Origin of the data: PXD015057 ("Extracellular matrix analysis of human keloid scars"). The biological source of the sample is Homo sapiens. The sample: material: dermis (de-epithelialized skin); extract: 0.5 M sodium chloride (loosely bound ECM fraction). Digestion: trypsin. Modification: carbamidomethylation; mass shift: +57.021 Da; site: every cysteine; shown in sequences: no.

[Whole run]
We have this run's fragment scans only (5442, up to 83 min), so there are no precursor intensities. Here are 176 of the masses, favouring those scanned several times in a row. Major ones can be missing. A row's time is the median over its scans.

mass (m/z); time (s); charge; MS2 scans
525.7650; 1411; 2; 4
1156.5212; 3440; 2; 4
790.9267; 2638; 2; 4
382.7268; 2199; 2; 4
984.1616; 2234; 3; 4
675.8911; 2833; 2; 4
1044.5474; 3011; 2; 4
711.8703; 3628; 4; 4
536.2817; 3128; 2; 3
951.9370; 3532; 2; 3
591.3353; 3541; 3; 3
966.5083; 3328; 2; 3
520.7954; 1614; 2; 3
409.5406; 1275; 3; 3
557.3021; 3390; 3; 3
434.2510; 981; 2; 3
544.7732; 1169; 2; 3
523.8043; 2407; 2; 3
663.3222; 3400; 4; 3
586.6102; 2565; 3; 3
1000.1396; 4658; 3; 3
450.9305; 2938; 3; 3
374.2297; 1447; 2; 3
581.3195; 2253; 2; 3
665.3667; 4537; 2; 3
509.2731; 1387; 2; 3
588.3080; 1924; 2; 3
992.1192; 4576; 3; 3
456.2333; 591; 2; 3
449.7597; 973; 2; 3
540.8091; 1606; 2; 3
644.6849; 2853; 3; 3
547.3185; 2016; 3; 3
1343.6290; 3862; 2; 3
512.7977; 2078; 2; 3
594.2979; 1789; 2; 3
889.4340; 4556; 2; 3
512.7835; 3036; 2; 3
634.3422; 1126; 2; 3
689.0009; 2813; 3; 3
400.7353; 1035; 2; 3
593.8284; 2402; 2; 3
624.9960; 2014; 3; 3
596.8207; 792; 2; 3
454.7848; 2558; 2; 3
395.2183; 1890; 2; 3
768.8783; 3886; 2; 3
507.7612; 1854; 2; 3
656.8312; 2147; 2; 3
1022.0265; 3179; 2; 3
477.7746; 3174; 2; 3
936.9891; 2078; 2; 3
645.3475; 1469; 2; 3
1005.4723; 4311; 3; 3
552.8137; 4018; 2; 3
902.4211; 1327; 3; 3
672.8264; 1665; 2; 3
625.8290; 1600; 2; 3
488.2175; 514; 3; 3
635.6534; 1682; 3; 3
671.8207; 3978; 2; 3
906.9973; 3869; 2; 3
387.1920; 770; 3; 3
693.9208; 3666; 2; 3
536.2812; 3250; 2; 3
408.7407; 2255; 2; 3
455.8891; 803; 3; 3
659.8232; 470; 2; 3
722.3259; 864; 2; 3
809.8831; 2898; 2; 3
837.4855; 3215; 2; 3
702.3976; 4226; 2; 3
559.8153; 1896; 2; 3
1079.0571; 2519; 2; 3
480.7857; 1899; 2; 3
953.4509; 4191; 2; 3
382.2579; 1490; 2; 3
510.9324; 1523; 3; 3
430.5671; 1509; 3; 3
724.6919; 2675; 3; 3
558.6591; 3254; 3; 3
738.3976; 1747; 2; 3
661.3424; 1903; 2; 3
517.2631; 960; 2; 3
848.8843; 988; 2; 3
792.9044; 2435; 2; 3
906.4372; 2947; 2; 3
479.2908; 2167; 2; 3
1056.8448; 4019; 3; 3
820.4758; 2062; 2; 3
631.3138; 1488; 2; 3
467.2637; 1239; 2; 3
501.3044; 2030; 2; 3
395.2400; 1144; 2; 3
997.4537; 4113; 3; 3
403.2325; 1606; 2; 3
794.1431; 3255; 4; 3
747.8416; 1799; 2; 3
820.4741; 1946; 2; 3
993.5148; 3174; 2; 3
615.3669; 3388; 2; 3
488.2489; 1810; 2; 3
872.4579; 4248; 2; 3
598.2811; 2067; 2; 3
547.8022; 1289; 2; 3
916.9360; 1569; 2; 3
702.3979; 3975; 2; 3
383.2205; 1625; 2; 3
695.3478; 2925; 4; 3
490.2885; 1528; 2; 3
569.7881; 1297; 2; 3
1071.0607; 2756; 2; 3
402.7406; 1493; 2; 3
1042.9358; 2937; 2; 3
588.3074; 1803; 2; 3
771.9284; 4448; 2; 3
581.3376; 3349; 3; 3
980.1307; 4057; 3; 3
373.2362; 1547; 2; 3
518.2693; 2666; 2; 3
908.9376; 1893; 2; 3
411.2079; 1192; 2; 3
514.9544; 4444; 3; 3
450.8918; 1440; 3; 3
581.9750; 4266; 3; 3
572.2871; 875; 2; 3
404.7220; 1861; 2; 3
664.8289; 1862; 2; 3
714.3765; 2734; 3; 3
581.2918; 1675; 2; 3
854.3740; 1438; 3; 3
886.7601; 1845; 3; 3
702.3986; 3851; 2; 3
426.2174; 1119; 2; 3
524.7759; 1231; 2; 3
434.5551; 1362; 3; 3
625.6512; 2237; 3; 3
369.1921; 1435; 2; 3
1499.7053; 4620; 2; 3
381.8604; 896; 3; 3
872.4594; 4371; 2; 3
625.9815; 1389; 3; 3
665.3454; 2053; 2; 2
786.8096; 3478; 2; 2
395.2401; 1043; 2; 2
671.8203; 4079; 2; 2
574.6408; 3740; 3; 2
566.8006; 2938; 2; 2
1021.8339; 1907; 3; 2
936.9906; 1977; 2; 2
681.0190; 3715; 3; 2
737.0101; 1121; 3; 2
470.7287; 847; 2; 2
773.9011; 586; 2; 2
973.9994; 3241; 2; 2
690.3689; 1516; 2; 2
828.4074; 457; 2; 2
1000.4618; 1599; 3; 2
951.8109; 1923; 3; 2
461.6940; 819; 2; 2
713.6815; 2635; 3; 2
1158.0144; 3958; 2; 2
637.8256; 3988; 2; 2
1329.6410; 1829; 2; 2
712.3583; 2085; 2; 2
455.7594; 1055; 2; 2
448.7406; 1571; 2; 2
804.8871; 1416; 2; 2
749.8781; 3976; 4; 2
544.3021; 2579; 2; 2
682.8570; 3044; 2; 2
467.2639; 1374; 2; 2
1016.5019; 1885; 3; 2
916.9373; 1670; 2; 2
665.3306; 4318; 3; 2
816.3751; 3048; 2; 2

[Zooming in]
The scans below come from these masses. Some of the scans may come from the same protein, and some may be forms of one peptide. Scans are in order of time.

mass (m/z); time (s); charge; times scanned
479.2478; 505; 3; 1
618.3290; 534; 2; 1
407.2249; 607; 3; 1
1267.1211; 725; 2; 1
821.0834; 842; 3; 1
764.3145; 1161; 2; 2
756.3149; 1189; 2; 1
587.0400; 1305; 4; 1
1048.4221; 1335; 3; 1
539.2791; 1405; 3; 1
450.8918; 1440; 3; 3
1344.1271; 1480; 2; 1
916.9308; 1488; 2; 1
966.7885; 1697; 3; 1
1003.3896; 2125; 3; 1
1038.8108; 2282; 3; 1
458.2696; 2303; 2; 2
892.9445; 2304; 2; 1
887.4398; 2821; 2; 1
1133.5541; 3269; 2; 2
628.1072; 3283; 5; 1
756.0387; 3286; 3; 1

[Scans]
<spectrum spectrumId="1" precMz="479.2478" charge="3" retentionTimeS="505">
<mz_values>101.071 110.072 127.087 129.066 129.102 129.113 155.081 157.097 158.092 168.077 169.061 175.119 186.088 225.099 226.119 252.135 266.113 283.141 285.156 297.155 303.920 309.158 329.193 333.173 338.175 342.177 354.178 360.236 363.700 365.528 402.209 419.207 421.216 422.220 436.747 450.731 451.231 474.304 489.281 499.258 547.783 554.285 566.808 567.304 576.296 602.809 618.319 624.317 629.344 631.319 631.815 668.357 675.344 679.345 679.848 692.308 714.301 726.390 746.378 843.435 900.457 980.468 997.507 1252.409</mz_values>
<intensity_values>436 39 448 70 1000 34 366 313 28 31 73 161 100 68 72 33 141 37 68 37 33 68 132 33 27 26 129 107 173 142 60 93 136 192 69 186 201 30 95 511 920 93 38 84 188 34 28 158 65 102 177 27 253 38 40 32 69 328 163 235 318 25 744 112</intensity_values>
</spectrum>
Assignment: GVQGPPGPAGEEGKR, 0.99
From: Collagen alpha-1(I) chain (COL1A1, P02452)
Interpreted peaks:
Q immonium	101.071
GP-CO internal	127.087
AG internal	129.066
a2	129.102
R immonium	129.113
GP internal	155.081
b2	157.097
y1-NH3	158.092
y1	175.119
QG internal	186.088
GPA internal	226.119
GPP internal	252.135
QGP internal	283.141
b3	285.156
GPPG internal	309.158
y6(2+)	338.175
b4	342.177
y3	360.236
b5-H2O	421.216
y8(2+)	422.220
y9(2+)	450.731
y9(2+) isotope	451.231
y4	489.281
y10(2+)	499.258
y11(2+)	547.783
y12(2+)	576.296
y5	618.319
b14(2+)	631.319
y13-NH3(2+)	631.815
y6	675.344
y7	746.378
y8	843.435
y9	900.457
y10	997.507

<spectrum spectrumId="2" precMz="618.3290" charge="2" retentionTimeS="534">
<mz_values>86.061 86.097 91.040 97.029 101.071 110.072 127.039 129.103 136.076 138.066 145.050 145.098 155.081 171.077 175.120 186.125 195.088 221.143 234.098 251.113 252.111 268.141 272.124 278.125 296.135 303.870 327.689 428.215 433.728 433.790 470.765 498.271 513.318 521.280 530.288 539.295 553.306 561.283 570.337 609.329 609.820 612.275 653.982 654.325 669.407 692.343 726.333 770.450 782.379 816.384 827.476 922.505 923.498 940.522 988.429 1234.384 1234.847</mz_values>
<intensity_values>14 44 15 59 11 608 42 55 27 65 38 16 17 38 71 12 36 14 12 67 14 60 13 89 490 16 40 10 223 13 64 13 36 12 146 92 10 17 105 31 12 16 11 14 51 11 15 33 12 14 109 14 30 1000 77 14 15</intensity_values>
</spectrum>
Assignment: TGHP[+15.9949]GTVGPAGIR, 0.90
From: Collagen alpha-2(I) chain (COL1A2, P08123)
Interpreted peaks:
L/I immonium	86.097
H immonium	110.072
GP internal	155.081
P[+15.9949]G internal	171.077
y1	175.120
GH internal	195.088
HP[+15.9949] internal	251.113
a3	268.141
P[+15.9949]GT internal	272.124
b3-H2O	278.125
b3	296.135
P[+15.9949]GTVG internal	428.215
y10(2+)	470.765
y5	513.318
y11-H2O(2+)	530.288
y11(2+)	539.295
y6-NH3	553.306
y6	570.337
p-H2O(2+)	609.329
p-NH3(2+)	609.820
y7	669.407
y8	770.450
y9	827.476
y10-H2O	922.505
y10-NH3	923.498
y10	940.522

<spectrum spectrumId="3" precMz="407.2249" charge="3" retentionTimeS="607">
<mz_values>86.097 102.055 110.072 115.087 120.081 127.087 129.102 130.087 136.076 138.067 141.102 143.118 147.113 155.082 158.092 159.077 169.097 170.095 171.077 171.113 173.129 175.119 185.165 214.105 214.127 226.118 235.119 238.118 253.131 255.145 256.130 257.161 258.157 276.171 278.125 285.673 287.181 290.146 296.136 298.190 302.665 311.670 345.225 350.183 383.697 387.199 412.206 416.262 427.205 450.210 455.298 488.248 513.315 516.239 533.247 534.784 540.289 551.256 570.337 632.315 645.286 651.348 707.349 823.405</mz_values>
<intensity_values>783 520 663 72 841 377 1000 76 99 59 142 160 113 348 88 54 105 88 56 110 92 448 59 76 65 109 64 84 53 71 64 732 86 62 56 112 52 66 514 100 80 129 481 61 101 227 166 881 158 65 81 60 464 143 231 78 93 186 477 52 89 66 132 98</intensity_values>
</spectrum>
Against scan 2, this peptide measures about 15.99 Da lighter. The peaks in common include scan 2's b3, y1, y5 and y6.
Assignment: TGHPGTVGPAGIR, 0.99
From: Collagen alpha-2(I) chain (COL1A2, P08123)
Interpreted peaks:
L/I immonium	86.097
H immonium	110.072
PG-CO internal	127.087
PA-CO internal	141.102
GI-CO internal	143.118
PG internal	155.082
y1-NH3	158.092
b2	159.077
PA internal	169.097
GI internal	171.113
y1	175.119
GPA internal	226.118
HP internal	235.119
PGT-H2O internal	238.118
PGT internal	256.130
y5(2+)	257.161
b3-H2O	278.125
y6(2+)	285.673
b3	296.136
y3	345.225
y4	416.262
b5	450.210
y5	513.315
b6-H2O	533.247
b6	551.256
y6	570.337
b7-H2O	632.315
b8	707.349

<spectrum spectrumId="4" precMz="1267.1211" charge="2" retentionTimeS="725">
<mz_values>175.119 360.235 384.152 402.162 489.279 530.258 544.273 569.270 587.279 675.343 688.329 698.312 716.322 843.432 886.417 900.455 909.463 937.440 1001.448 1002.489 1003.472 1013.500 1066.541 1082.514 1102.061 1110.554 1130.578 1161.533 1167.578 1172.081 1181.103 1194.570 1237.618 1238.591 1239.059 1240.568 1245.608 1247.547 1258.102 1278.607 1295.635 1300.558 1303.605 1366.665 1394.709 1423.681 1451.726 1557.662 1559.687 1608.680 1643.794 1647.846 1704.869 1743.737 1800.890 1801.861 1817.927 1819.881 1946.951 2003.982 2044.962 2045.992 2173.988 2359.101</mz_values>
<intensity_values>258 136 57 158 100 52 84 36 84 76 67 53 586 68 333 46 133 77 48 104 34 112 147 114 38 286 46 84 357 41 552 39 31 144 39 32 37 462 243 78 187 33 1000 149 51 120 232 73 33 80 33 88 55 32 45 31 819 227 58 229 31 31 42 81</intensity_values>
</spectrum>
Compared with scan 1, the neutral mass is about 1097.51 Da heavier. Recurring here: that scan's y1, y3, y4, y6, y8 and y9.
Assignment: GDTGAKGEP[+15.9949]GPVGVQGPP[+15.9949]GPAGEEGKR, 0.75
From: Collagen alpha-1(I) chain (COL1A1, P02452), if the peptide is right
Interpreted peaks:
y1	175.119
y3	360.235
b5-H2O	384.152
b5	402.162
y4	489.279
b6	530.258
b7-H2O	569.270
b7	587.279
y6	675.343
a8	688.329
b8-H2O	698.312
b8	716.322
y8	843.432
y9	900.455
y19(2+)	909.463
y21(2+)	1002.489
y10	1013.500
y22(2+)	1066.541
b12	1082.514
y23(2+)	1102.061
y11	1110.554
y24(2+)	1130.578
y12	1167.578
y25-H2O(2+)	1172.081
y25(2+)	1181.103
p-H2O(2+)	1258.102
y13-NH3	1278.607
y13	1295.635
b15	1366.665
y14	1394.709
b16	1423.681
y15	1451.726
y17	1647.846
y18	1704.869
y19-NH3	1800.890
y19	1817.927
y20	1946.951
y21	2003.982
b23	2044.962
b24	2173.988
b26	2359.101

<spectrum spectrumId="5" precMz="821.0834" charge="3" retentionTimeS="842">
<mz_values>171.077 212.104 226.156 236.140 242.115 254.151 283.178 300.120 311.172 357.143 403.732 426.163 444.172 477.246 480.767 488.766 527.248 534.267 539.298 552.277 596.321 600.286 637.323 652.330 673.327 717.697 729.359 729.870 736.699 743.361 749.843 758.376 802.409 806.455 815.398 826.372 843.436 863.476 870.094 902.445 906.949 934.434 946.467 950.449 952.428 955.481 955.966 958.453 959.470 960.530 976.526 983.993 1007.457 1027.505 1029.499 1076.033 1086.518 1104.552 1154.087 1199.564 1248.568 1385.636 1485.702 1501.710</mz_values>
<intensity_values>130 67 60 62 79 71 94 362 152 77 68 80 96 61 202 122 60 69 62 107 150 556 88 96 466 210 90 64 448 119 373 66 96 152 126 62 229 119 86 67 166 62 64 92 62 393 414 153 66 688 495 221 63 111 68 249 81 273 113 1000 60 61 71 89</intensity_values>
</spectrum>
Assignment: no confident match

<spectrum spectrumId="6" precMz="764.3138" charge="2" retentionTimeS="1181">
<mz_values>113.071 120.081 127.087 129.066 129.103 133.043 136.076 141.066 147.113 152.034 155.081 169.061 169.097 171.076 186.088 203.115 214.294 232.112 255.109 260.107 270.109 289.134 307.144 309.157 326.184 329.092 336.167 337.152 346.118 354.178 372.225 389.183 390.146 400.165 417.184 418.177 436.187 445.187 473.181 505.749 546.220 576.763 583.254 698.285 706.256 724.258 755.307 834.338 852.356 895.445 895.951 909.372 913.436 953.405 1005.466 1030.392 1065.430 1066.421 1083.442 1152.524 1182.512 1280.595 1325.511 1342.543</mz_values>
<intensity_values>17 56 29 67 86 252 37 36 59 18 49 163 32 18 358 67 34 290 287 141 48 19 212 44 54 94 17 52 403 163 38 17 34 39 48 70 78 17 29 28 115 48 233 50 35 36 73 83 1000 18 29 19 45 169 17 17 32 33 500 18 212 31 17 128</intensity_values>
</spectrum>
Assignment: not identified

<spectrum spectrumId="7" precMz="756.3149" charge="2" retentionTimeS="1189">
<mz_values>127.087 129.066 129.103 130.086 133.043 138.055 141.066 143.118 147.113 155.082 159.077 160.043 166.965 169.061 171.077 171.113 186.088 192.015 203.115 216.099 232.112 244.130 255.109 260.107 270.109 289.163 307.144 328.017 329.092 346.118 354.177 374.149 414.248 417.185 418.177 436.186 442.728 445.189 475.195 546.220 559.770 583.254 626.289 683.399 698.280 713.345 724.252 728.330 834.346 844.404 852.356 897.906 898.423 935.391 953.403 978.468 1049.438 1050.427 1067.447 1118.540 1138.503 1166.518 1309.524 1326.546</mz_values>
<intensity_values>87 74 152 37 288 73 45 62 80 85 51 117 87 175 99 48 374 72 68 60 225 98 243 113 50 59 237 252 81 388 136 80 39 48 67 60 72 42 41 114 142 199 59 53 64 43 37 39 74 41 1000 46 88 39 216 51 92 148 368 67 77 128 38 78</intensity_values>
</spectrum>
Assignment: GQCVNTPGDFECK, 0.99
From: Fibrillin-1 (FBN1, P35555)
Interpreted peaks:
PG-CO internal	127.087
y1-H2O	129.103
y1-NH3	130.086
C(cam) immonium	133.043
y1	147.113
PG internal	155.082
b2-NH3	169.061
b2	186.088
NT internal	216.099
CV-CO internal	232.112
CV internal	260.107
PGD internal	270.109
y2	307.144
b3-NH3	329.092
b3	346.118
CVN internal	374.149
y3-H2O	418.177
y3	436.186
b4	445.189
CVNT internal	475.195
PGDFE internal	546.220
y4	583.254
y5	698.280
y7-H2O	834.346
y7	852.356
y8-H2O	935.391
y8	953.403
y9-H2O	1049.438
y9-NH3	1050.427
y9	1067.447
y10	1166.518
y11-NH3	1309.524
y11	1326.546

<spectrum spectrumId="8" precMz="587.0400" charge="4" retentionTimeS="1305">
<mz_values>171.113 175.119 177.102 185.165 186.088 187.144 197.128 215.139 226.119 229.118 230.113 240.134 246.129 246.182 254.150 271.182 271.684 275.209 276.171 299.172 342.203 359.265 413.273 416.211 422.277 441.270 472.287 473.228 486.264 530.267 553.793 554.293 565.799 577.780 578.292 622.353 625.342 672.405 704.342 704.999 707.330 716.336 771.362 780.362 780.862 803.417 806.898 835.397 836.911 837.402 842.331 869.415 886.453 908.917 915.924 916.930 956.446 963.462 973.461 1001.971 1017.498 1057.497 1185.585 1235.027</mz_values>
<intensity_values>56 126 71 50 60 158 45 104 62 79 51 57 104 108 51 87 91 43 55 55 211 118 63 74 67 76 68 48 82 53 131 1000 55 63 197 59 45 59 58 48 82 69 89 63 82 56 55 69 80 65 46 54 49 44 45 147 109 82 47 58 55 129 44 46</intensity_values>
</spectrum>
Assignment: LTQGICLEQN[+0.9840]KTSSCAEFKK with an M+2 precursor, 0.65 or LTQGICLEQ[+0.9840]NKTSSCAEFKK with an M+2 precursor, 0.20 or LTQ[+0.9840]GICLEQNKTSSCAEFKK with an M+2 precursor, 0.05
From: Hematopoietic progenitor cell antigen CD34 (CD34, P28906)
Interpreted peaks under the best match:
a2	187.144
b2-H2O	197.128
b2	215.139
y2	275.209
y3	422.277
y5	622.353
y7	869.415
y15(2+)	915.924
y8	956.446
y16-H2O(2+)	963.462
y9	1057.497
y10	1185.585

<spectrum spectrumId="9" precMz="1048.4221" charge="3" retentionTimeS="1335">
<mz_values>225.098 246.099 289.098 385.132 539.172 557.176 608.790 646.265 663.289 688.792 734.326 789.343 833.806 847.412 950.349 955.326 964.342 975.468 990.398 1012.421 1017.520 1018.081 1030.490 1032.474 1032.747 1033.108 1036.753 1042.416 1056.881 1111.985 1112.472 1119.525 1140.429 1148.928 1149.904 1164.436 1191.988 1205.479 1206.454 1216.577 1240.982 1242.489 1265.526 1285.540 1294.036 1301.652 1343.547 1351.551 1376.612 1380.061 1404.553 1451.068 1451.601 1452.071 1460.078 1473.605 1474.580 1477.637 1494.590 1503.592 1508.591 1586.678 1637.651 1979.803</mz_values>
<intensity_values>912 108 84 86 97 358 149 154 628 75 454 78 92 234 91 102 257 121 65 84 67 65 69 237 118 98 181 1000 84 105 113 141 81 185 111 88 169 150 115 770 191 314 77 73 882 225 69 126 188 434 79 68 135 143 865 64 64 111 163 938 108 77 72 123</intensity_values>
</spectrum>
Assignment: HSCGDGFCSRPNMCTCPSGQIAPSCGSR, 0.99
From: Fibrillin-1 (FBN1, P35555)
Interpreted peaks:
b2	225.098
b3	385.132
b5-H2O	539.172
b5	557.176
y12(2+)	608.790
y6-NH3	646.265
y6	663.289
y13(2+)	688.792
y7	734.326
b14(2+)	833.806
y8	847.412
b16-H2O(2+)	955.326
b16(2+)	964.342
y9	975.468
y18(2+)	990.398
y10	1032.474
p-H2O(3+)	1042.416
y20(2+)	1111.985
y11	1119.525
b20-NH3(2+)	1140.429
b20(2+)	1148.928
b10	1164.436
y21(2+)	1191.988
b21(2+)	1205.479
y12	1216.577
b22(2+)	1240.982
y22(2+)	1265.526
y23-NH3(2+)	1285.540
y23(2+)	1294.036
y24(2+)	1351.551
y13	1376.612
y25(2+)	1380.061
b25-NH3(2+)	1404.553
y26-H2O(2+)	1451.068
y26(2+)	1460.078
y14	1477.637
y27-H2O(2+)	1494.590
y27(2+)	1503.592
y15	1637.651
y18	1979.803

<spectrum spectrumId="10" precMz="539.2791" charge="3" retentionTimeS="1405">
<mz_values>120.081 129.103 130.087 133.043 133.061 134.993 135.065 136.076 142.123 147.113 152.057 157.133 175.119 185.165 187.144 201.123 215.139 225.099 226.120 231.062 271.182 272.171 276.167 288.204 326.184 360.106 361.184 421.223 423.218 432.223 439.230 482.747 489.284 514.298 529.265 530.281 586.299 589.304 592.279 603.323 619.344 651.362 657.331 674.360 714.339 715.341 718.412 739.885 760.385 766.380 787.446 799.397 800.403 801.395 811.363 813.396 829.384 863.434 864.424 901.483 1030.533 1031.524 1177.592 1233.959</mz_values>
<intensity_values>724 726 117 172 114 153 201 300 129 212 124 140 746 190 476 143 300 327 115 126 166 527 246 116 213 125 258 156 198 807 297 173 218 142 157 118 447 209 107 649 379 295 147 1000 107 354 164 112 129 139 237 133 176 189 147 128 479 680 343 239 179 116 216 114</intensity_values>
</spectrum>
Assignment: HSTIFENLANKADR, 0.99
From: Serotransferrin (TF, P02787)
Interpreted peaks:
F immonium	120.081
y1	175.119
TI-CO internal	187.144
TI internal	215.139
b2	225.099
y3	361.184
b4-H2O	421.223
b4	439.230
y4	489.284
b5	586.299
y10(2+)	589.304
y5	603.323
y6-NH3	657.331
y6	674.360
b6	715.341
y13(2+)	739.885
y7	787.446
a7	801.395
b7	829.384
y8	901.483
y9	1030.533
y10	1177.592

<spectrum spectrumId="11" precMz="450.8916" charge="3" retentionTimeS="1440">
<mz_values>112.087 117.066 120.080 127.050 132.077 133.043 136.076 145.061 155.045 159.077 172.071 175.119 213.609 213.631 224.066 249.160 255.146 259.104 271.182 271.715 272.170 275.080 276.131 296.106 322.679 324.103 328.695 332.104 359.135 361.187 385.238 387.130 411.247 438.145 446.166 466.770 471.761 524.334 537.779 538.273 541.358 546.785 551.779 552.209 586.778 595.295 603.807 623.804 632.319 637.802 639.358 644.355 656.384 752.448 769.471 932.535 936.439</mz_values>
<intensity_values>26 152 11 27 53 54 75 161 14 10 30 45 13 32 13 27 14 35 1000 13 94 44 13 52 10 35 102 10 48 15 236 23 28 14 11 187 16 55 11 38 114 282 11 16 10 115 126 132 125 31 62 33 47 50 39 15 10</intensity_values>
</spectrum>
Assignment: SGNCYLDIRPR, 0.99
From: Fibrillin-1 (FBN1, P35555)
Interpreted peaks:
R-NH3 immonium	112.087
a2	117.066
b2-H2O	127.050
C(cam) immonium	133.043
Y immonium	136.076
b2	145.061
GN internal	172.071
y1	175.119
y2-NH3	255.146
b3	259.104
y4(2+)	271.182
y2	272.170
NC internal	275.080
CY-CO internal	296.106
CY internal	324.103
y5(2+)	328.695
GNC internal	332.104
y6(2+)	385.238
y3-NH3	411.247
NCY internal	438.145
y7(2+)	466.770
y4-NH3	524.334
y8-H2O(2+)	537.779
y8-NH3(2+)	538.273
y4	541.358
y8(2+)	546.785
CYLD internal	552.209
y9-NH3(2+)	595.295
y9(2+)	603.807
y10-NH3(2+)	623.804
y10(2+)	632.319
y5-NH3	639.358
y5	656.384
y6-NH3	752.448
y6	769.471
y7	932.535

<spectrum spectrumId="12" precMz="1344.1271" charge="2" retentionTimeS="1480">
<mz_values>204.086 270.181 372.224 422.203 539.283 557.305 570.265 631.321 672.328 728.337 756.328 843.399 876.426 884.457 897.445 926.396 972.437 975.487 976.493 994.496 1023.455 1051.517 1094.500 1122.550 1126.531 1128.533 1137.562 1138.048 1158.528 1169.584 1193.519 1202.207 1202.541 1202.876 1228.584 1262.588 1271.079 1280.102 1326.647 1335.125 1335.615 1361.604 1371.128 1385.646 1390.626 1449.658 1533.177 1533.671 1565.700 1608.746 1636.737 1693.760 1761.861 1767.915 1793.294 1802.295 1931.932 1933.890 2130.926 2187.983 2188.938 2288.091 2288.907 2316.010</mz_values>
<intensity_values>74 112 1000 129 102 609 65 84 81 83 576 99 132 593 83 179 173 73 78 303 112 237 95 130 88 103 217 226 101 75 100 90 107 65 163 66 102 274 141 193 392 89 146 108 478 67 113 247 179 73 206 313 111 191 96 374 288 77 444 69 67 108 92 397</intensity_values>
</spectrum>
Assignment: GAP[+15.9949]GDRGEP[+15.9949]GPP[+15.9949]GPAGFAGPPGADGQPGAK, 0.70
From: Collagen alpha-1(I) chain (COL1A1, P02452), if the peptide is right
Interpreted peaks:
y4	372.224
y6	557.305
b6	570.265
y7	672.328
a8	728.337
b8	756.328
y10	897.445
b10	926.396
y11-H2O	976.493
y11	994.496
b11	1023.455
y12	1051.517
b25(2+)	1094.500
y13	1122.550
y25-H2O(2+)	1128.533
y25(2+)	1137.562
b26(2+)	1158.528
b13	1193.519
b29(2+)	1271.079
y28(2+)	1280.102
y15	1326.647
p-H2O(2+)	1335.125
p-NH3(2+)	1335.615
b15	1361.604
b17	1565.700
a18	1608.746
b18	1636.737
b19	1693.760
y20	1761.861
y22	1931.932
b24	2130.926
b25	2187.983
b26	2316.010

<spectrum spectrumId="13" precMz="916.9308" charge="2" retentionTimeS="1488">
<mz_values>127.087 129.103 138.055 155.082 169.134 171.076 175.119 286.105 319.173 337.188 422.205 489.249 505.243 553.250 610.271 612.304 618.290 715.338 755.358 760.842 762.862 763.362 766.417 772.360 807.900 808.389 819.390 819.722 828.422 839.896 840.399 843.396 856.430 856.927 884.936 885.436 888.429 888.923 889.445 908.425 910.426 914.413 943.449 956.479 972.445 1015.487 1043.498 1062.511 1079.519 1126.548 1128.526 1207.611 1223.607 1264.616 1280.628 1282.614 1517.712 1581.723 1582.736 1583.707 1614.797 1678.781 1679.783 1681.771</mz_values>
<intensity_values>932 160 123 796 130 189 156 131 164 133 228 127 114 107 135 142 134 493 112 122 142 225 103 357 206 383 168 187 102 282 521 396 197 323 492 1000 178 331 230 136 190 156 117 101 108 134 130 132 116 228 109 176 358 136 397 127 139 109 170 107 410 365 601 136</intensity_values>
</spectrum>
Assignment: GPPGP[+15.9949]MGPP[+15.9949]GLAGPP[+15.9949]GESGR, 0.45 or GPPGPM[+15.9949]GPP[+15.9949]GLAGPP[+15.9949]GESGR, 0.15 or GPP[+15.9949]GPMGPP[+15.9949]GLAGPP[+15.9949]GESGR, 0.15
The fragments leave the site open.
From: Collagen alpha-1(I) chain (COL1A1, P02452), if the peptide is right
Interpreted peaks under the best match:
a2	127.087
b2	155.082
GP[+15.9949] internal	171.076
y1	175.119
y3	319.173
b5	422.205
y5	505.243
b6	553.250
b7	610.271
y13(2+)	612.304
y6	618.290
y7	715.338
y16(2+)	762.862
y16(2+) isotope	763.362
y8	772.360
y18(2+)	839.896
y18(2+) isotope	840.399
y9	843.396
y19(2+)	888.429
p-NH3(2+)	908.425
y10	956.479
b12-H2O	1043.498
y12	1126.548
y13	1223.607
y14	1280.628
y17	1581.723
y17 isotope	1582.736
b18-H2O	1583.707
y18	1678.781
y18 isotope	1679.783

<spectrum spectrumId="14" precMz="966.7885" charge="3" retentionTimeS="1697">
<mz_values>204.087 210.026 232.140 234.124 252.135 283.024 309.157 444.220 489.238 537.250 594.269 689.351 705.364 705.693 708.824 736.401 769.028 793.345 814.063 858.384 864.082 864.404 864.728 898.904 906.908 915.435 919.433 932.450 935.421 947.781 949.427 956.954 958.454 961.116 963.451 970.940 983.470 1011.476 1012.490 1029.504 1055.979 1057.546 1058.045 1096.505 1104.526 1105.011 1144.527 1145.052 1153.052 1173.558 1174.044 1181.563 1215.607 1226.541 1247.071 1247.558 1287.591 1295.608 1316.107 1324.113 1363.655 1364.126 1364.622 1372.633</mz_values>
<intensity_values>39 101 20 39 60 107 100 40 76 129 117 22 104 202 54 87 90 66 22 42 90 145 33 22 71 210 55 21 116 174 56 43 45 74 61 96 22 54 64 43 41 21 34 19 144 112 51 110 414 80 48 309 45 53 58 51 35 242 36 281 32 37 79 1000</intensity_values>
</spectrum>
Assignment: GPPGPMGPPGLAGPP[+15.9949]GESGREGAP[+15.9949]GAEGSP[+15.9949]GR, 0.35
From: Collagen alpha-1(I) chain (COL1A1, P02452), if the peptide is right
Interpreted peaks:
y2	232.140
b3-H2O	234.124
b3	252.135
b4	309.157
y5	489.238
b6	537.250
b7	594.269
y15(2+)	708.824
y17-NH3(2+)	793.345
y18(2+)	858.384
y19(2+)	906.908
y30(3+)	915.435
y20(2+)	935.421
y31(3+)	947.781
p-NH3(3+)	961.116
y21(2+)	970.940
b23-H2O(2+)	1011.476
b12	1029.504
y23(2+)	1055.979
b25-H2O(2+)	1096.505
y24(2+)	1104.526
y25-NH3(2+)	1144.527
y25(2+)	1153.052
y26(2+)	1181.563
y27(2+)	1247.071
y28(2+)	1295.608
y29(2+)	1324.113
y30-H2O(2+)	1363.655
y30-NH3(2+)	1364.126
y30-NH3(2+) isotope	1364.622
y30(2+)	1372.633

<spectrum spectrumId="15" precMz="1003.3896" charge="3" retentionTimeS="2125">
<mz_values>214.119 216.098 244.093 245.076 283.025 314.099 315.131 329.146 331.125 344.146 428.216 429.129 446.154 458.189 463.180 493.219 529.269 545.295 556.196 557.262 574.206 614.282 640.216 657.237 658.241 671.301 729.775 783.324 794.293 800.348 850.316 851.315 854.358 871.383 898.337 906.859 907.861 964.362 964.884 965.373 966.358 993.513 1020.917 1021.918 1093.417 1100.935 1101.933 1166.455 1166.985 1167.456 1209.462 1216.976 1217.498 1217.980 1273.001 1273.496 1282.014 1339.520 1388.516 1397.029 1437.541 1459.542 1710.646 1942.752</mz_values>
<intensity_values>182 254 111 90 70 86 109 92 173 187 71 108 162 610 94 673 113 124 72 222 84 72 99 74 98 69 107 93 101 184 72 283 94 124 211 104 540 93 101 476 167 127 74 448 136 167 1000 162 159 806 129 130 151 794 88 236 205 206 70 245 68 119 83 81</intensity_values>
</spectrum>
Assignment: TNDDQTMCLDINECERDACGN[+0.9840]GTCR with an M+2 precursor, 0.85
From: Fibrillin-1 (FBN1, P35555)
Interpreted peaks:
b2	216.098
b3-NH3	314.099
b3	331.125
b4-NH3	429.129
b4	446.154
y4	493.219
b5-H2O	556.196
b5	574.206
b6-NH3	658.241
y14(2+)	850.316
y15-NH3(2+)	898.337
y15(2+)	906.859
y16(2+)	964.362
y17(2+)	1020.917
y18(2+)	1100.935
y19(2+)	1166.455
y10	1167.456
y20(2+)	1216.976
b14	1710.646

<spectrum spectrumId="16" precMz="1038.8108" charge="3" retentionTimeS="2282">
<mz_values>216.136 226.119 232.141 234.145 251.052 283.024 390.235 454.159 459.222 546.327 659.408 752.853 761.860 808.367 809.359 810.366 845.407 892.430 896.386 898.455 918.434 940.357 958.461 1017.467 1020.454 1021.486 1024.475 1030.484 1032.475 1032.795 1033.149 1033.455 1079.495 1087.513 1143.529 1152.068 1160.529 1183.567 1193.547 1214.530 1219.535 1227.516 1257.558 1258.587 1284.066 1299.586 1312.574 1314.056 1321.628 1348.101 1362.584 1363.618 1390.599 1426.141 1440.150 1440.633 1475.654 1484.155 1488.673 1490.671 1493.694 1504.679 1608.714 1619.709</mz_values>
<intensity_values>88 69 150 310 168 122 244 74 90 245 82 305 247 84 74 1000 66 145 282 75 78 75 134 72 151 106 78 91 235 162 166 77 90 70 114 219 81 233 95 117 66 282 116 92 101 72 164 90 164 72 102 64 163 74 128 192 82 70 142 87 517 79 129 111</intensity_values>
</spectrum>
Assignment: SGNCYLDIRPRGDN[+0.9840]GDTACSNEIGVGVSK with an M+2 precursor, 0.90
From: Fibrillin-1 (FBN1, P35555)
Interpreted peaks:
y2-H2O	216.136
y2	234.145
y4	390.235
y6	546.327
y7	659.408
b13(2+)	752.853
b14(2+)	810.366
b16(2+)	896.386
y20(2+)	1017.467
p-NH3(3+)	1032.475
b9	1079.495
y22-NH3(2+)	1143.529
y22(2+)	1152.068
b22(2+)	1227.516
b23(2+)	1284.066
b24(2+)	1312.574
y13	1321.628
b26(2+)	1390.599
b27(2+)	1440.150
y15-H2O	1475.654
y15	1493.694
b13	1504.679
y16	1608.714
b14	1619.709

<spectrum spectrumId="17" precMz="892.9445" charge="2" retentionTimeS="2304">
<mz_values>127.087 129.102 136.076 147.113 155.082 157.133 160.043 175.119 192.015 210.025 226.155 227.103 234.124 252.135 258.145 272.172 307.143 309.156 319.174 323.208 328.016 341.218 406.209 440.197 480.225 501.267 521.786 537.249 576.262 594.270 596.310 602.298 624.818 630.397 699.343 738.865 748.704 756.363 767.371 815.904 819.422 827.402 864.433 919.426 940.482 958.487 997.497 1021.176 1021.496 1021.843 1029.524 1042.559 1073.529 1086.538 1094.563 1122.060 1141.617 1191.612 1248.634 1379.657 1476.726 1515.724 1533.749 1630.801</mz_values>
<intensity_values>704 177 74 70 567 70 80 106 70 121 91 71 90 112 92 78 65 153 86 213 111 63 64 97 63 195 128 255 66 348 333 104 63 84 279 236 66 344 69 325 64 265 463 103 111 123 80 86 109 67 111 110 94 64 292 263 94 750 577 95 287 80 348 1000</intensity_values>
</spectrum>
Assignment: GPPGPMGPPGLAGPPGESGR, 0.99
From: Collagen alpha-1(I) chain (COL1A1, P02452)
Interpreted peaks:
a2	127.087
b2	155.082
y1	175.119
b3-H2O	234.124
b3	252.135
b4	309.156
y3	319.174
b5	406.209
PGPMG internal	440.197
PPGPM internal	480.225
b6	537.249
b7-H2O	576.262
b7	594.270
y13(2+)	596.310
y14(2+)	624.818
y7	699.343
y16(2+)	738.865
y8	756.363
y17(2+)	767.371
y18(2+)	815.904
y9	827.402
y19(2+)	864.433
y10	940.482
b11	958.487
b12	1029.524
b13	1086.538
y12	1094.563
y13	1191.612
y14	1248.634
y16	1476.726
y17	1533.749
y18	1630.801

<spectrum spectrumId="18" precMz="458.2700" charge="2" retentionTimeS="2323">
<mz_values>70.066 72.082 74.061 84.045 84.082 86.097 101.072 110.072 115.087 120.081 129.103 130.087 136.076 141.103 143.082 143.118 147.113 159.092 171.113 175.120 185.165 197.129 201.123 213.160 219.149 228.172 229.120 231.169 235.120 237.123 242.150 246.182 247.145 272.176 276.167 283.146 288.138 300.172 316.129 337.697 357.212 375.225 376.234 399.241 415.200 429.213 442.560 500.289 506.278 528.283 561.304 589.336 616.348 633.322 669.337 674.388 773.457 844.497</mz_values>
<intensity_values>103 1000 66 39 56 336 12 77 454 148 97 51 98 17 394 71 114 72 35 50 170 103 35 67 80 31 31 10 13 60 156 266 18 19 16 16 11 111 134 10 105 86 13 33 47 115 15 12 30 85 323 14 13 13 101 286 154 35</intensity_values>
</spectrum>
Assignment: AAVLWEVK, 0.99
From: All-trans-retinol dehydrogenase [NAD(+)] ADH1B (ADH1B, P00325)
Interpreted peaks:
V immonium	72.082
E-H2O immonium	84.045
K-NH3 immonium	84.082
L/I immonium	86.097
a2	115.087
y1-H2O	129.103
y1-NH3	130.087
b2	143.082
AV-CO internal	143.118
y1	147.113
W immonium	159.092
AV internal	171.113
VL-CO internal	185.165
EV-CO internal	201.123
VL internal	213.160
y2-H2O	228.172
EV internal	229.120
b3	242.150
y2	246.182
LW-CO internal	272.176
LW internal	300.172
WE internal	316.129
y5(2+)	337.697
y3-H2O	357.212
y3	375.225
VLW internal	399.241
WEV internal	415.200
LWE internal	429.213
VLWE internal	528.283
y4	561.304
y5	674.388
y6	773.457
y7	844.497

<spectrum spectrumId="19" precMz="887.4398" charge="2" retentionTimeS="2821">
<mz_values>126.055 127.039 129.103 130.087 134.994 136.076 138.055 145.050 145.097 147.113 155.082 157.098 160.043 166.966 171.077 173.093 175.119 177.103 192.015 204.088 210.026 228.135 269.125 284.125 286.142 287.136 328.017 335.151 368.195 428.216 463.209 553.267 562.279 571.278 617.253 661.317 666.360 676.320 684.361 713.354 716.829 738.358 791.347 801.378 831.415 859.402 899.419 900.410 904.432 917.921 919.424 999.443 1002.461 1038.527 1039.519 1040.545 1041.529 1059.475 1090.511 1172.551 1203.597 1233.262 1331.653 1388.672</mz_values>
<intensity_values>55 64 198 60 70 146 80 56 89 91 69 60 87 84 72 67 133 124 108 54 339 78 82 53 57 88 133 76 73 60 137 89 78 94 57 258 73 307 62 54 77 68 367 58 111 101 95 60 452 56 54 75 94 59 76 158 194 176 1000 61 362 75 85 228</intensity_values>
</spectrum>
Assignment: VGAGTGQIWLDNVQCR, 0.99
From: Macrophage receptor MARCO (MARCO, Q9UEW3)
Interpreted peaks:
a2	129.103
b2	157.098
y1	175.119
b3	228.135
TGQ-H2O internal	269.125
TGQ internal	287.136
y2	335.151
b5-H2O	368.195
y3	463.209
y4	562.279
b7	571.278
b8-H2O	666.360
y5	676.320
y6	791.347
y7	904.432
y8	1090.511
y9	1203.597
y10	1331.653
y11	1388.672

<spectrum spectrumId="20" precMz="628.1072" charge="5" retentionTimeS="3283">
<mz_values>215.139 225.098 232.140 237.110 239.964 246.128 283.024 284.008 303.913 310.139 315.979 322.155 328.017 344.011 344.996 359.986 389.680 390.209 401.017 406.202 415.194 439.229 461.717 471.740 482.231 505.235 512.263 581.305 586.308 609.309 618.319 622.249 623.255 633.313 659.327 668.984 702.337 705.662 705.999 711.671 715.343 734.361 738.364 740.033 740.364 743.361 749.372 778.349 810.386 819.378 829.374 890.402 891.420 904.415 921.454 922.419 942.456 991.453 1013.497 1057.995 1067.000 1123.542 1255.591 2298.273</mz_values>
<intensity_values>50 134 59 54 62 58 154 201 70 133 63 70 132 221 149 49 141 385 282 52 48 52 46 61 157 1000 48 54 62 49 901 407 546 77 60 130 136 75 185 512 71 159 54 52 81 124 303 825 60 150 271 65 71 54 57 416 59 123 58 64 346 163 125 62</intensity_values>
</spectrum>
Relative to scan 10, this peptide measures about 1520.68 Da heavier. Recurring here: scan 10's b2, b4, b6 and b7.
Assignment: HSTIFENLANKADRDQYELLCLDNTR, 0.99
From: Serotransferrin (TF, P02787)
Interpreted peaks:
TI internal	215.139
b2	225.098
y6(2+)	389.680
y3	390.209
b7(2+)	415.194
b4	439.229
b8(2+)	471.740
y4	505.235
y5	618.319
b18(3+)	711.671
b6	715.343
b19(3+)	749.372
y6	778.349
b7	829.374
b8	942.456
b9	1013.497
b18-H2O(2+)	1057.995
b18(2+)	1067.000
b19(2+)	1123.542

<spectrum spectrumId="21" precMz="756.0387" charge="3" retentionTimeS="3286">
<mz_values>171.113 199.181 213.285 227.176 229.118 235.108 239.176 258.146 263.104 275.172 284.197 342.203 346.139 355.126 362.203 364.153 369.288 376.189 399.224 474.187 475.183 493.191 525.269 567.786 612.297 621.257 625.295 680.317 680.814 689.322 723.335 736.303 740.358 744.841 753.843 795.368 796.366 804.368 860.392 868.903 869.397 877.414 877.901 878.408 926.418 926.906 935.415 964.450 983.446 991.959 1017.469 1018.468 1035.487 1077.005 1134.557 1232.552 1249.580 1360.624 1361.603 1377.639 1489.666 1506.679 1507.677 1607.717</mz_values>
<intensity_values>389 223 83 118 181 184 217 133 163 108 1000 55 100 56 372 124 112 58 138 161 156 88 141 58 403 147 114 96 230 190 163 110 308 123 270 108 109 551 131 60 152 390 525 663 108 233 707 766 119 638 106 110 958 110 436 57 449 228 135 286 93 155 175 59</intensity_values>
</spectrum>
Assignment: LGILDFTEQDVASHQSYSQK, 0.99
From: Hematopoietic progenitor cell antigen CD34 (CD34, P28906)
Interpreted peaks:
b2	171.113
IL-CO internal	199.181
IL internal	227.176
LD internal	229.118
DF-CO internal	235.108
y2-NH3	258.146
DF internal	263.104
y2	275.172
b3	284.197
ILD internal	342.203
DFT-H2O internal	346.139
y3	362.203
DFT internal	364.153
LDF internal	376.189
GILD internal	399.224
DFTE internal	493.191
y4	525.269
y10(2+)	567.786
y5	612.297
y11(2+)	625.295
y12-H2O(2+)	680.317
y12-NH3(2+)	680.814
y12(2+)	689.322
y6-NH3	723.335
y6	740.358
y13-H2O(2+)	744.841
y13(2+)	753.843
y14-H2O(2+)	795.368
y14(2+)	804.368
y7-NH3	860.392
y15-H2O(2+)	868.903
y15-NH3(2+)	869.397
y7	877.414
y15(2+)	877.901
y15(2+) isotope	878.408
y16-H2O(2+)	926.418
y16-NH3(2+)	926.906
y16(2+)	935.415
y8	964.450
y17-NH3(2+)	983.446
y17(2+)	991.959
y9-H2O	1017.469
y9-NH3	1018.468
y9	1035.487
y19(2+)	1077.005
y10	1134.557
y11-NH3	1232.552
y11	1249.580
y12-NH3	1360.624
y12	1377.639
y13-NH3	1489.666
y13	1506.679
y13 isotope	1507.677
y14	1607.717

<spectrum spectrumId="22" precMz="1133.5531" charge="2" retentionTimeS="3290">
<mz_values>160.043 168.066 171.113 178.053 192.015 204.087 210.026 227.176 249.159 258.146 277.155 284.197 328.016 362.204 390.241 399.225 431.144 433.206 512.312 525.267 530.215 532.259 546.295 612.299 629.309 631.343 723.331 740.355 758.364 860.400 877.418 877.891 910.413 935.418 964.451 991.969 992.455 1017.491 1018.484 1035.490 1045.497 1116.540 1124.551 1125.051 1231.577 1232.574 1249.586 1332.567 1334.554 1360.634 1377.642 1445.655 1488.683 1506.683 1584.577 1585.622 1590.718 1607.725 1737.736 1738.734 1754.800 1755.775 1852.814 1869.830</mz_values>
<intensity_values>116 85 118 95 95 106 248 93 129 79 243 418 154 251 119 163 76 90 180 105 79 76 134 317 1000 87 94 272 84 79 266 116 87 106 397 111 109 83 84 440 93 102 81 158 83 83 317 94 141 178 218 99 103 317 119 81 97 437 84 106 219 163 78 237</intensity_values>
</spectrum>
The same neutral mass as scan 21, at another charge and at about the same time. The peaks in common include scan 21's y8, y9, y11, y12, y13, y14, y16(2+) and y17(2+).
Assignment: LGILDFTEQDVASHQSYSQK, 0.99
From: Hematopoietic progenitor cell antigen CD34 (CD34, P28906)
Interpreted peaks:
b2	171.113
IL internal	227.176
y2-NH3	258.146
b3	284.197
y3	362.204
GILD internal	399.225
b5	512.312
y4	525.267
y5	612.299
y6-NH3	723.331
y6	740.355
y7	877.418
y16(2+)	935.418
y8	964.451
y17(2+)	991.969
y9	1035.490
y10-H2O	1116.540
p-H2O(2+)	1124.551
p-NH3(2+)	1125.051
y11-H2O	1231.577
y11-H2O isotope	1232.574
y11	1249.586
y12	1377.642
y13-H2O	1488.683
y13	1506.683
y14-NH3	1590.718
y14	1607.725
y15	1754.800
y16-NH3	1852.814
y16	1869.830

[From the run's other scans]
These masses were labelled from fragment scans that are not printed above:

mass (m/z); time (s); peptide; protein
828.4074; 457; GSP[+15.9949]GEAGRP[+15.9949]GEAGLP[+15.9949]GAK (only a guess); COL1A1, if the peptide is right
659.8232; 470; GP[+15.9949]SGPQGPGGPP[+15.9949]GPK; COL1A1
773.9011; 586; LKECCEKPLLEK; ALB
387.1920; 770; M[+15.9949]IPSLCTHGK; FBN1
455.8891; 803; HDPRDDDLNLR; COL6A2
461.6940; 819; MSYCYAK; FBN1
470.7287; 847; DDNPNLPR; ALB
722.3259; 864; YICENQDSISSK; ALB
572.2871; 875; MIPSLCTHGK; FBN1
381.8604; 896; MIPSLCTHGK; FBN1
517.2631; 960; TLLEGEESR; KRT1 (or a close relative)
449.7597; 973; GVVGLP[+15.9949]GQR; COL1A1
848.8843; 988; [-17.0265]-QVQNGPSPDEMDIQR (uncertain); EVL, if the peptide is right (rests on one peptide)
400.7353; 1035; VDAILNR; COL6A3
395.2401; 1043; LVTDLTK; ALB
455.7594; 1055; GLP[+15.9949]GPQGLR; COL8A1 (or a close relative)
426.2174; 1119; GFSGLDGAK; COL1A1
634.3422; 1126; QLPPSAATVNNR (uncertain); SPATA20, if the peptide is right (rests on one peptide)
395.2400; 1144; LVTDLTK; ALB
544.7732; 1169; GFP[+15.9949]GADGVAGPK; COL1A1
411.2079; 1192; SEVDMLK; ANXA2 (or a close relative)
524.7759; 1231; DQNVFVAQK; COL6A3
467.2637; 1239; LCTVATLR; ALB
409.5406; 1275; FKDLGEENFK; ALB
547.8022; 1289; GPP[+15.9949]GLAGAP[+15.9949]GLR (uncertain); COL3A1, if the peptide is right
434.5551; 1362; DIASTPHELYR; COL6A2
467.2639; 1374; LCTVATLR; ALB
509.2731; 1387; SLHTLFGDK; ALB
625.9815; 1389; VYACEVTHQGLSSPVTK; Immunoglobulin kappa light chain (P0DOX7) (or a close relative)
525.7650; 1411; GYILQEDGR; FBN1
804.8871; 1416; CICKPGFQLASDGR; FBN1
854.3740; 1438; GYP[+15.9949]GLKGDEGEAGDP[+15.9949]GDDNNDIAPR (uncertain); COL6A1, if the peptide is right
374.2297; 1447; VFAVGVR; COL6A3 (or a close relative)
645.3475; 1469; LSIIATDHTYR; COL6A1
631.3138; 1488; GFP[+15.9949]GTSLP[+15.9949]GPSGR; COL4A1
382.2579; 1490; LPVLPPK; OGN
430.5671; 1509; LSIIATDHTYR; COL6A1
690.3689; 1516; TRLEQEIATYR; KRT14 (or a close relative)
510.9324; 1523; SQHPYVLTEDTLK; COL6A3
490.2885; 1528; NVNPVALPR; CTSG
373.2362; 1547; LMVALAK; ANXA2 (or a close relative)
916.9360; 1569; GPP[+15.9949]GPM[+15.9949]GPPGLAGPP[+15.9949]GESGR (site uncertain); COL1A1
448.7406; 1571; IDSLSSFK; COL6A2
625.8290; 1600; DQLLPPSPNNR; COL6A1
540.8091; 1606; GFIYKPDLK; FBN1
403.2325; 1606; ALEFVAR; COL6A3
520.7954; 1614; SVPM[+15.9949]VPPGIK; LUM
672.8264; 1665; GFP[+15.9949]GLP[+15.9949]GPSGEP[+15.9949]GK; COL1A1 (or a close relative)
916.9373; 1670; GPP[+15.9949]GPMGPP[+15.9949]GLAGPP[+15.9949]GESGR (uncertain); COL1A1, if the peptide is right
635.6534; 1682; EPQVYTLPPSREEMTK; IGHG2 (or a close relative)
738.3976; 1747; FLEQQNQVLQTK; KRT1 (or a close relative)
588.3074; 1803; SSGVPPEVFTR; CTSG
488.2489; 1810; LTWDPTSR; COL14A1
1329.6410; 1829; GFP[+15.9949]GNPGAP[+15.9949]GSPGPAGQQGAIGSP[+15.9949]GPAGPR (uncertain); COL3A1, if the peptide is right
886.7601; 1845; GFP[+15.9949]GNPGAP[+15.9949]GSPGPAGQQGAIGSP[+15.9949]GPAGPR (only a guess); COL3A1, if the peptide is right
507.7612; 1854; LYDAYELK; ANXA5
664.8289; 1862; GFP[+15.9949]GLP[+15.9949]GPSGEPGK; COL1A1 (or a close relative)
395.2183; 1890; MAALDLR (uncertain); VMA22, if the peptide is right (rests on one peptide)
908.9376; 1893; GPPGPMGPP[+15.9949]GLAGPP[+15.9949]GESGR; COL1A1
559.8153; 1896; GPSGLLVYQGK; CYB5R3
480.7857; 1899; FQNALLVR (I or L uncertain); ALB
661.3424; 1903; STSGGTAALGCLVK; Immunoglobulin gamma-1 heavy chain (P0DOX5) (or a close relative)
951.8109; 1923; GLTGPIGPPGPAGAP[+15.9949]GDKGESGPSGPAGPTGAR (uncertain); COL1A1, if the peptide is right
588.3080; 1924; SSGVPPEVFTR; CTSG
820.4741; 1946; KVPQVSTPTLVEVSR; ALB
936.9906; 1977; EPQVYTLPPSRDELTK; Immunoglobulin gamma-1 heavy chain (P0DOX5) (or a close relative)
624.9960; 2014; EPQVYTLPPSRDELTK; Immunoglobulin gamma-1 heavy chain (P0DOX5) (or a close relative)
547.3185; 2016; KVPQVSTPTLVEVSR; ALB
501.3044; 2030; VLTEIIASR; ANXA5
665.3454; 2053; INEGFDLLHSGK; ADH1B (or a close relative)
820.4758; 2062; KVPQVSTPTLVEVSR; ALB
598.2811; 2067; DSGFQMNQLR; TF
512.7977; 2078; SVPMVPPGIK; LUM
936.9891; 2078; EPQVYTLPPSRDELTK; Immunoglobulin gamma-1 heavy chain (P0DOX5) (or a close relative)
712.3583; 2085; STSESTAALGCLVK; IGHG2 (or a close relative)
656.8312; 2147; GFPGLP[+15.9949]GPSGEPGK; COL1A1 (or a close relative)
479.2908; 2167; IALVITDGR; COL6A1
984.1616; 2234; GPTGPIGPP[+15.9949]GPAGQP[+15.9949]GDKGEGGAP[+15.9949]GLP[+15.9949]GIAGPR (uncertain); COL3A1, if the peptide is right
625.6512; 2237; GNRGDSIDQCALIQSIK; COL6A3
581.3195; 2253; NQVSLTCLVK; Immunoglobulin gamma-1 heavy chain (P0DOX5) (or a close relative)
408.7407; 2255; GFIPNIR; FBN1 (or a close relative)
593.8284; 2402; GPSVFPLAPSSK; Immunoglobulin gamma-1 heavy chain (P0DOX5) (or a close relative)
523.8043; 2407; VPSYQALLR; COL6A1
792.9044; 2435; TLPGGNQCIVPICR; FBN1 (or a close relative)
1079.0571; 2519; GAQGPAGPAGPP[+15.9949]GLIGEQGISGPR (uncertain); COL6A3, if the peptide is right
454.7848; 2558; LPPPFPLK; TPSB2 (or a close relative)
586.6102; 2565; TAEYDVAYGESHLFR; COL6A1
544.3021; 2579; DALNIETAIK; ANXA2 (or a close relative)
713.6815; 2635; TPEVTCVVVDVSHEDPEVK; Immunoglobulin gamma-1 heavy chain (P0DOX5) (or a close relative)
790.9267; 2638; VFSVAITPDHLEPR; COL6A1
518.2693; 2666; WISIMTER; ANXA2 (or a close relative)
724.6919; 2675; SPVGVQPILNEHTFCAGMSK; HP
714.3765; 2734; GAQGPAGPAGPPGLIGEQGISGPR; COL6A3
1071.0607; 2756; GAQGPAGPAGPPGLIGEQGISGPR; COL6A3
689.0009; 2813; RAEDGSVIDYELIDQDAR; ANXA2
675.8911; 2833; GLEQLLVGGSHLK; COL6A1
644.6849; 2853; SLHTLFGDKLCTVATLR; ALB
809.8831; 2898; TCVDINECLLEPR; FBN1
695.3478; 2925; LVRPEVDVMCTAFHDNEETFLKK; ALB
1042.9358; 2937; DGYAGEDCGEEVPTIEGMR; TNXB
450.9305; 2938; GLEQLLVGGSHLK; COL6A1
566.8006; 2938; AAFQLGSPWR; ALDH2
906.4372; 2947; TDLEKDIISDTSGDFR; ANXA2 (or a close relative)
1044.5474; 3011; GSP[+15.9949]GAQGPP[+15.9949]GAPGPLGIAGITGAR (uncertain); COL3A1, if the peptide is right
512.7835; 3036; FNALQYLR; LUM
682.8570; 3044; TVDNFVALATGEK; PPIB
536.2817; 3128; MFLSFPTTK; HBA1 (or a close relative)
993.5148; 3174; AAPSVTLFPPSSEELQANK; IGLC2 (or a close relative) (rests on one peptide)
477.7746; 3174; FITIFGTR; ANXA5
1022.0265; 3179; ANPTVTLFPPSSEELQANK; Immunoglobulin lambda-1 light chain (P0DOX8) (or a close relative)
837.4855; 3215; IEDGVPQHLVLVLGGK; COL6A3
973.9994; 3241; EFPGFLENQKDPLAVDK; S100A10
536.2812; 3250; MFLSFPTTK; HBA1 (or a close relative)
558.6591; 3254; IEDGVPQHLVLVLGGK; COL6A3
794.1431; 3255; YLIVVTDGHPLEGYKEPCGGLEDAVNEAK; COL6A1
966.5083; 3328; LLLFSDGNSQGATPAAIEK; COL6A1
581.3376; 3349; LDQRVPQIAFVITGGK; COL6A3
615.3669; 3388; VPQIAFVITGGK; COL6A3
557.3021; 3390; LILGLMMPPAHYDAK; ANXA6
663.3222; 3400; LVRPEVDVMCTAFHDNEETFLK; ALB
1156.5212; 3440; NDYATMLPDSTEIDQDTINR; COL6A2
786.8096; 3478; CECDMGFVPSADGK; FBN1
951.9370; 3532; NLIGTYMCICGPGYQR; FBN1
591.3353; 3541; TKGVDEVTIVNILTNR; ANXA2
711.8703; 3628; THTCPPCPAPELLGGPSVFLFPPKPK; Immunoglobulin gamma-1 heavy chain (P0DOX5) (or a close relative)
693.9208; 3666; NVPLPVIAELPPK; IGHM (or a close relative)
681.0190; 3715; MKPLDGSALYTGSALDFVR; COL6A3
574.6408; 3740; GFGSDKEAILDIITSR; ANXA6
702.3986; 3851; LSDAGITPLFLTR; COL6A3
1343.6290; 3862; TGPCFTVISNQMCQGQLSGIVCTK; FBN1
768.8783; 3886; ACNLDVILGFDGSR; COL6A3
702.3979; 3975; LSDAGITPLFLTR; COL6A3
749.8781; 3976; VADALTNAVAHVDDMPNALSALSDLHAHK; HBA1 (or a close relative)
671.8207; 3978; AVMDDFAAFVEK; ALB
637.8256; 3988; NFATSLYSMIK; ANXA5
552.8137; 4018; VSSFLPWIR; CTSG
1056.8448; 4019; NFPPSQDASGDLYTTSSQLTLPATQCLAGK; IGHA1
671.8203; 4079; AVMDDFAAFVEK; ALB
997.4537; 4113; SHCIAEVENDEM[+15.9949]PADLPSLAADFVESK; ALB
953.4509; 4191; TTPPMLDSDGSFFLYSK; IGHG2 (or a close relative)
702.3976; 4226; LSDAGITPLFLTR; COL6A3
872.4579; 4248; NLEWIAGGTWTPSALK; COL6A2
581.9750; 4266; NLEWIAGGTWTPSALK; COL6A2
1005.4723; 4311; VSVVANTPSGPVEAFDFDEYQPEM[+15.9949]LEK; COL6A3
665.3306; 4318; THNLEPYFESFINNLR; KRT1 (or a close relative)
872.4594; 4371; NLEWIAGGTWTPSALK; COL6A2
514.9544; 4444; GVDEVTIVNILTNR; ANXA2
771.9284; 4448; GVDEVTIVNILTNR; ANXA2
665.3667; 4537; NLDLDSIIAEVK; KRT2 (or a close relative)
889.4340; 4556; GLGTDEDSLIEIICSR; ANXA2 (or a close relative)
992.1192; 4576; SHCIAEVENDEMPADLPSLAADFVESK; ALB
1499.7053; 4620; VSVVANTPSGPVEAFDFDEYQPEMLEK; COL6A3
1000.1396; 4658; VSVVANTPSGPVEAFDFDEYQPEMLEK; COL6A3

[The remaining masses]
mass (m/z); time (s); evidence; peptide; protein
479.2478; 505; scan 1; GVQGPPGPAGEEGKR; COL1A1
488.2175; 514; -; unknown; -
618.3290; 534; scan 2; TGHP[+15.9949]GTVGPAGIR; COL1A2
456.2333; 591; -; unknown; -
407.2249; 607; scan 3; TGHPGTVGPAGIR; COL1A2
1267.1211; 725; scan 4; GDTGAKGEP[+15.9949]GPVGVQGPP[+15.9949]GPAGEEGKR (uncertain); COL1A1, if the peptide is right
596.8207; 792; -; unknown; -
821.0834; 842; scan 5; unknown; -
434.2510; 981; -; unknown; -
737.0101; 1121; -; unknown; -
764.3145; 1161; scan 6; unknown; -
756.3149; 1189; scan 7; GQCVNTPGDFECK; FBN1
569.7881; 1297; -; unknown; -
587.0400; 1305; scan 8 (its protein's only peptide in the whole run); LTQGICLEQN[+0.9840]KTSSCAEFKK with an M+2 precursor (uncertain); CD34 (rests on one peptide)
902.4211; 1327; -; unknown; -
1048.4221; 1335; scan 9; HSCGDGFCSRPNMCTCPSGQIAPSCGSR; FBN1
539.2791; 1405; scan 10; HSTIFENLANKADR; TF
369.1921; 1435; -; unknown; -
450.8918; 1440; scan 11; SGNCYLDIRPR; FBN1
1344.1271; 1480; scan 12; GAP[+15.9949]GDRGEP[+15.9949]GPP[+15.9949]GPAGFAGPPGADGQPGAK (uncertain); COL1A1, if the peptide is right
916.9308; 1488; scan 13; GPPGP[+15.9949]MGPP[+15.9949]GLAGPP[+15.9949]GESGR (only a guess); COL1A1, if the peptide is right
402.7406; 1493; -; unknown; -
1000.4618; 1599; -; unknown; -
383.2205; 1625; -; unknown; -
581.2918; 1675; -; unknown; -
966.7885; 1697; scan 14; GPPGPMGPPGLAGPP[+15.9949]GESGREGAP[+15.9949]GAEGSP[+15.9949]GR (only a guess); COL1A1, if the peptide is right
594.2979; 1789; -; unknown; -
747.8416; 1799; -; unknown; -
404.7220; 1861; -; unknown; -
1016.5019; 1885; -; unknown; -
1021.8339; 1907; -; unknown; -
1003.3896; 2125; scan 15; TNDDQTMCLDINECERDACGN[+0.9840]GTCR with an M+2 precursor; FBN1
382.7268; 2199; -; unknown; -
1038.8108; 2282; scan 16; SGNCYLDIRPRGDN[+0.9840]GDTACSNEIGVGVSK with an M+2 precursor; FBN1
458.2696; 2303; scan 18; AAVLWEVK; ADH1B
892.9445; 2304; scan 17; GPPGPMGPPGLAGPPGESGR; COL1A1
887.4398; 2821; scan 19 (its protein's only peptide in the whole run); VGAGTGQIWLDNVQCR; MARCO (rests on one peptide)
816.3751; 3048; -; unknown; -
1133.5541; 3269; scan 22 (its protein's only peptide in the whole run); LGILDFTEQDVASHQSYSQK; CD34 (rests on one peptide)
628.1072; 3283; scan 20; HSTIFENLANKADRDQYELLCLDNTR; TF
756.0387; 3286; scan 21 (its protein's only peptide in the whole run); LGILDFTEQDVASHQSYSQK; CD34 (rests on one peptide)
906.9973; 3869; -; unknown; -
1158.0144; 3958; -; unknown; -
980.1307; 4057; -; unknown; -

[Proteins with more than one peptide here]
- Scans 1 and 17: 2 peptides of Collagen alpha-1(I) chain (COL1A1, P02452). These scans cover residues 455-469 and 995-1014 of its 1464 residues. Scans 4, 12, 13 and 14 may belong here too.
- Scans 7, 9, 11, 15 and 16: 5 peptides of Fibrillin-1 (FBN1, P35555). These scans cover residues 87-114, 1084-1096, 1531-1559 and 1882-1906 of its 2871 residues.
- Scans 8, 21 and 22: 2 peptides of Hematopoietic progenitor cell antigen CD34 (CD34, P28906). These scans cover residues 185-204 and 270-289 of its 385 residues.
- Scans 10 and 20: 2 peptides of Serotransferrin (TF, P02787). These scans cover residues 226-251 of its 698 residues.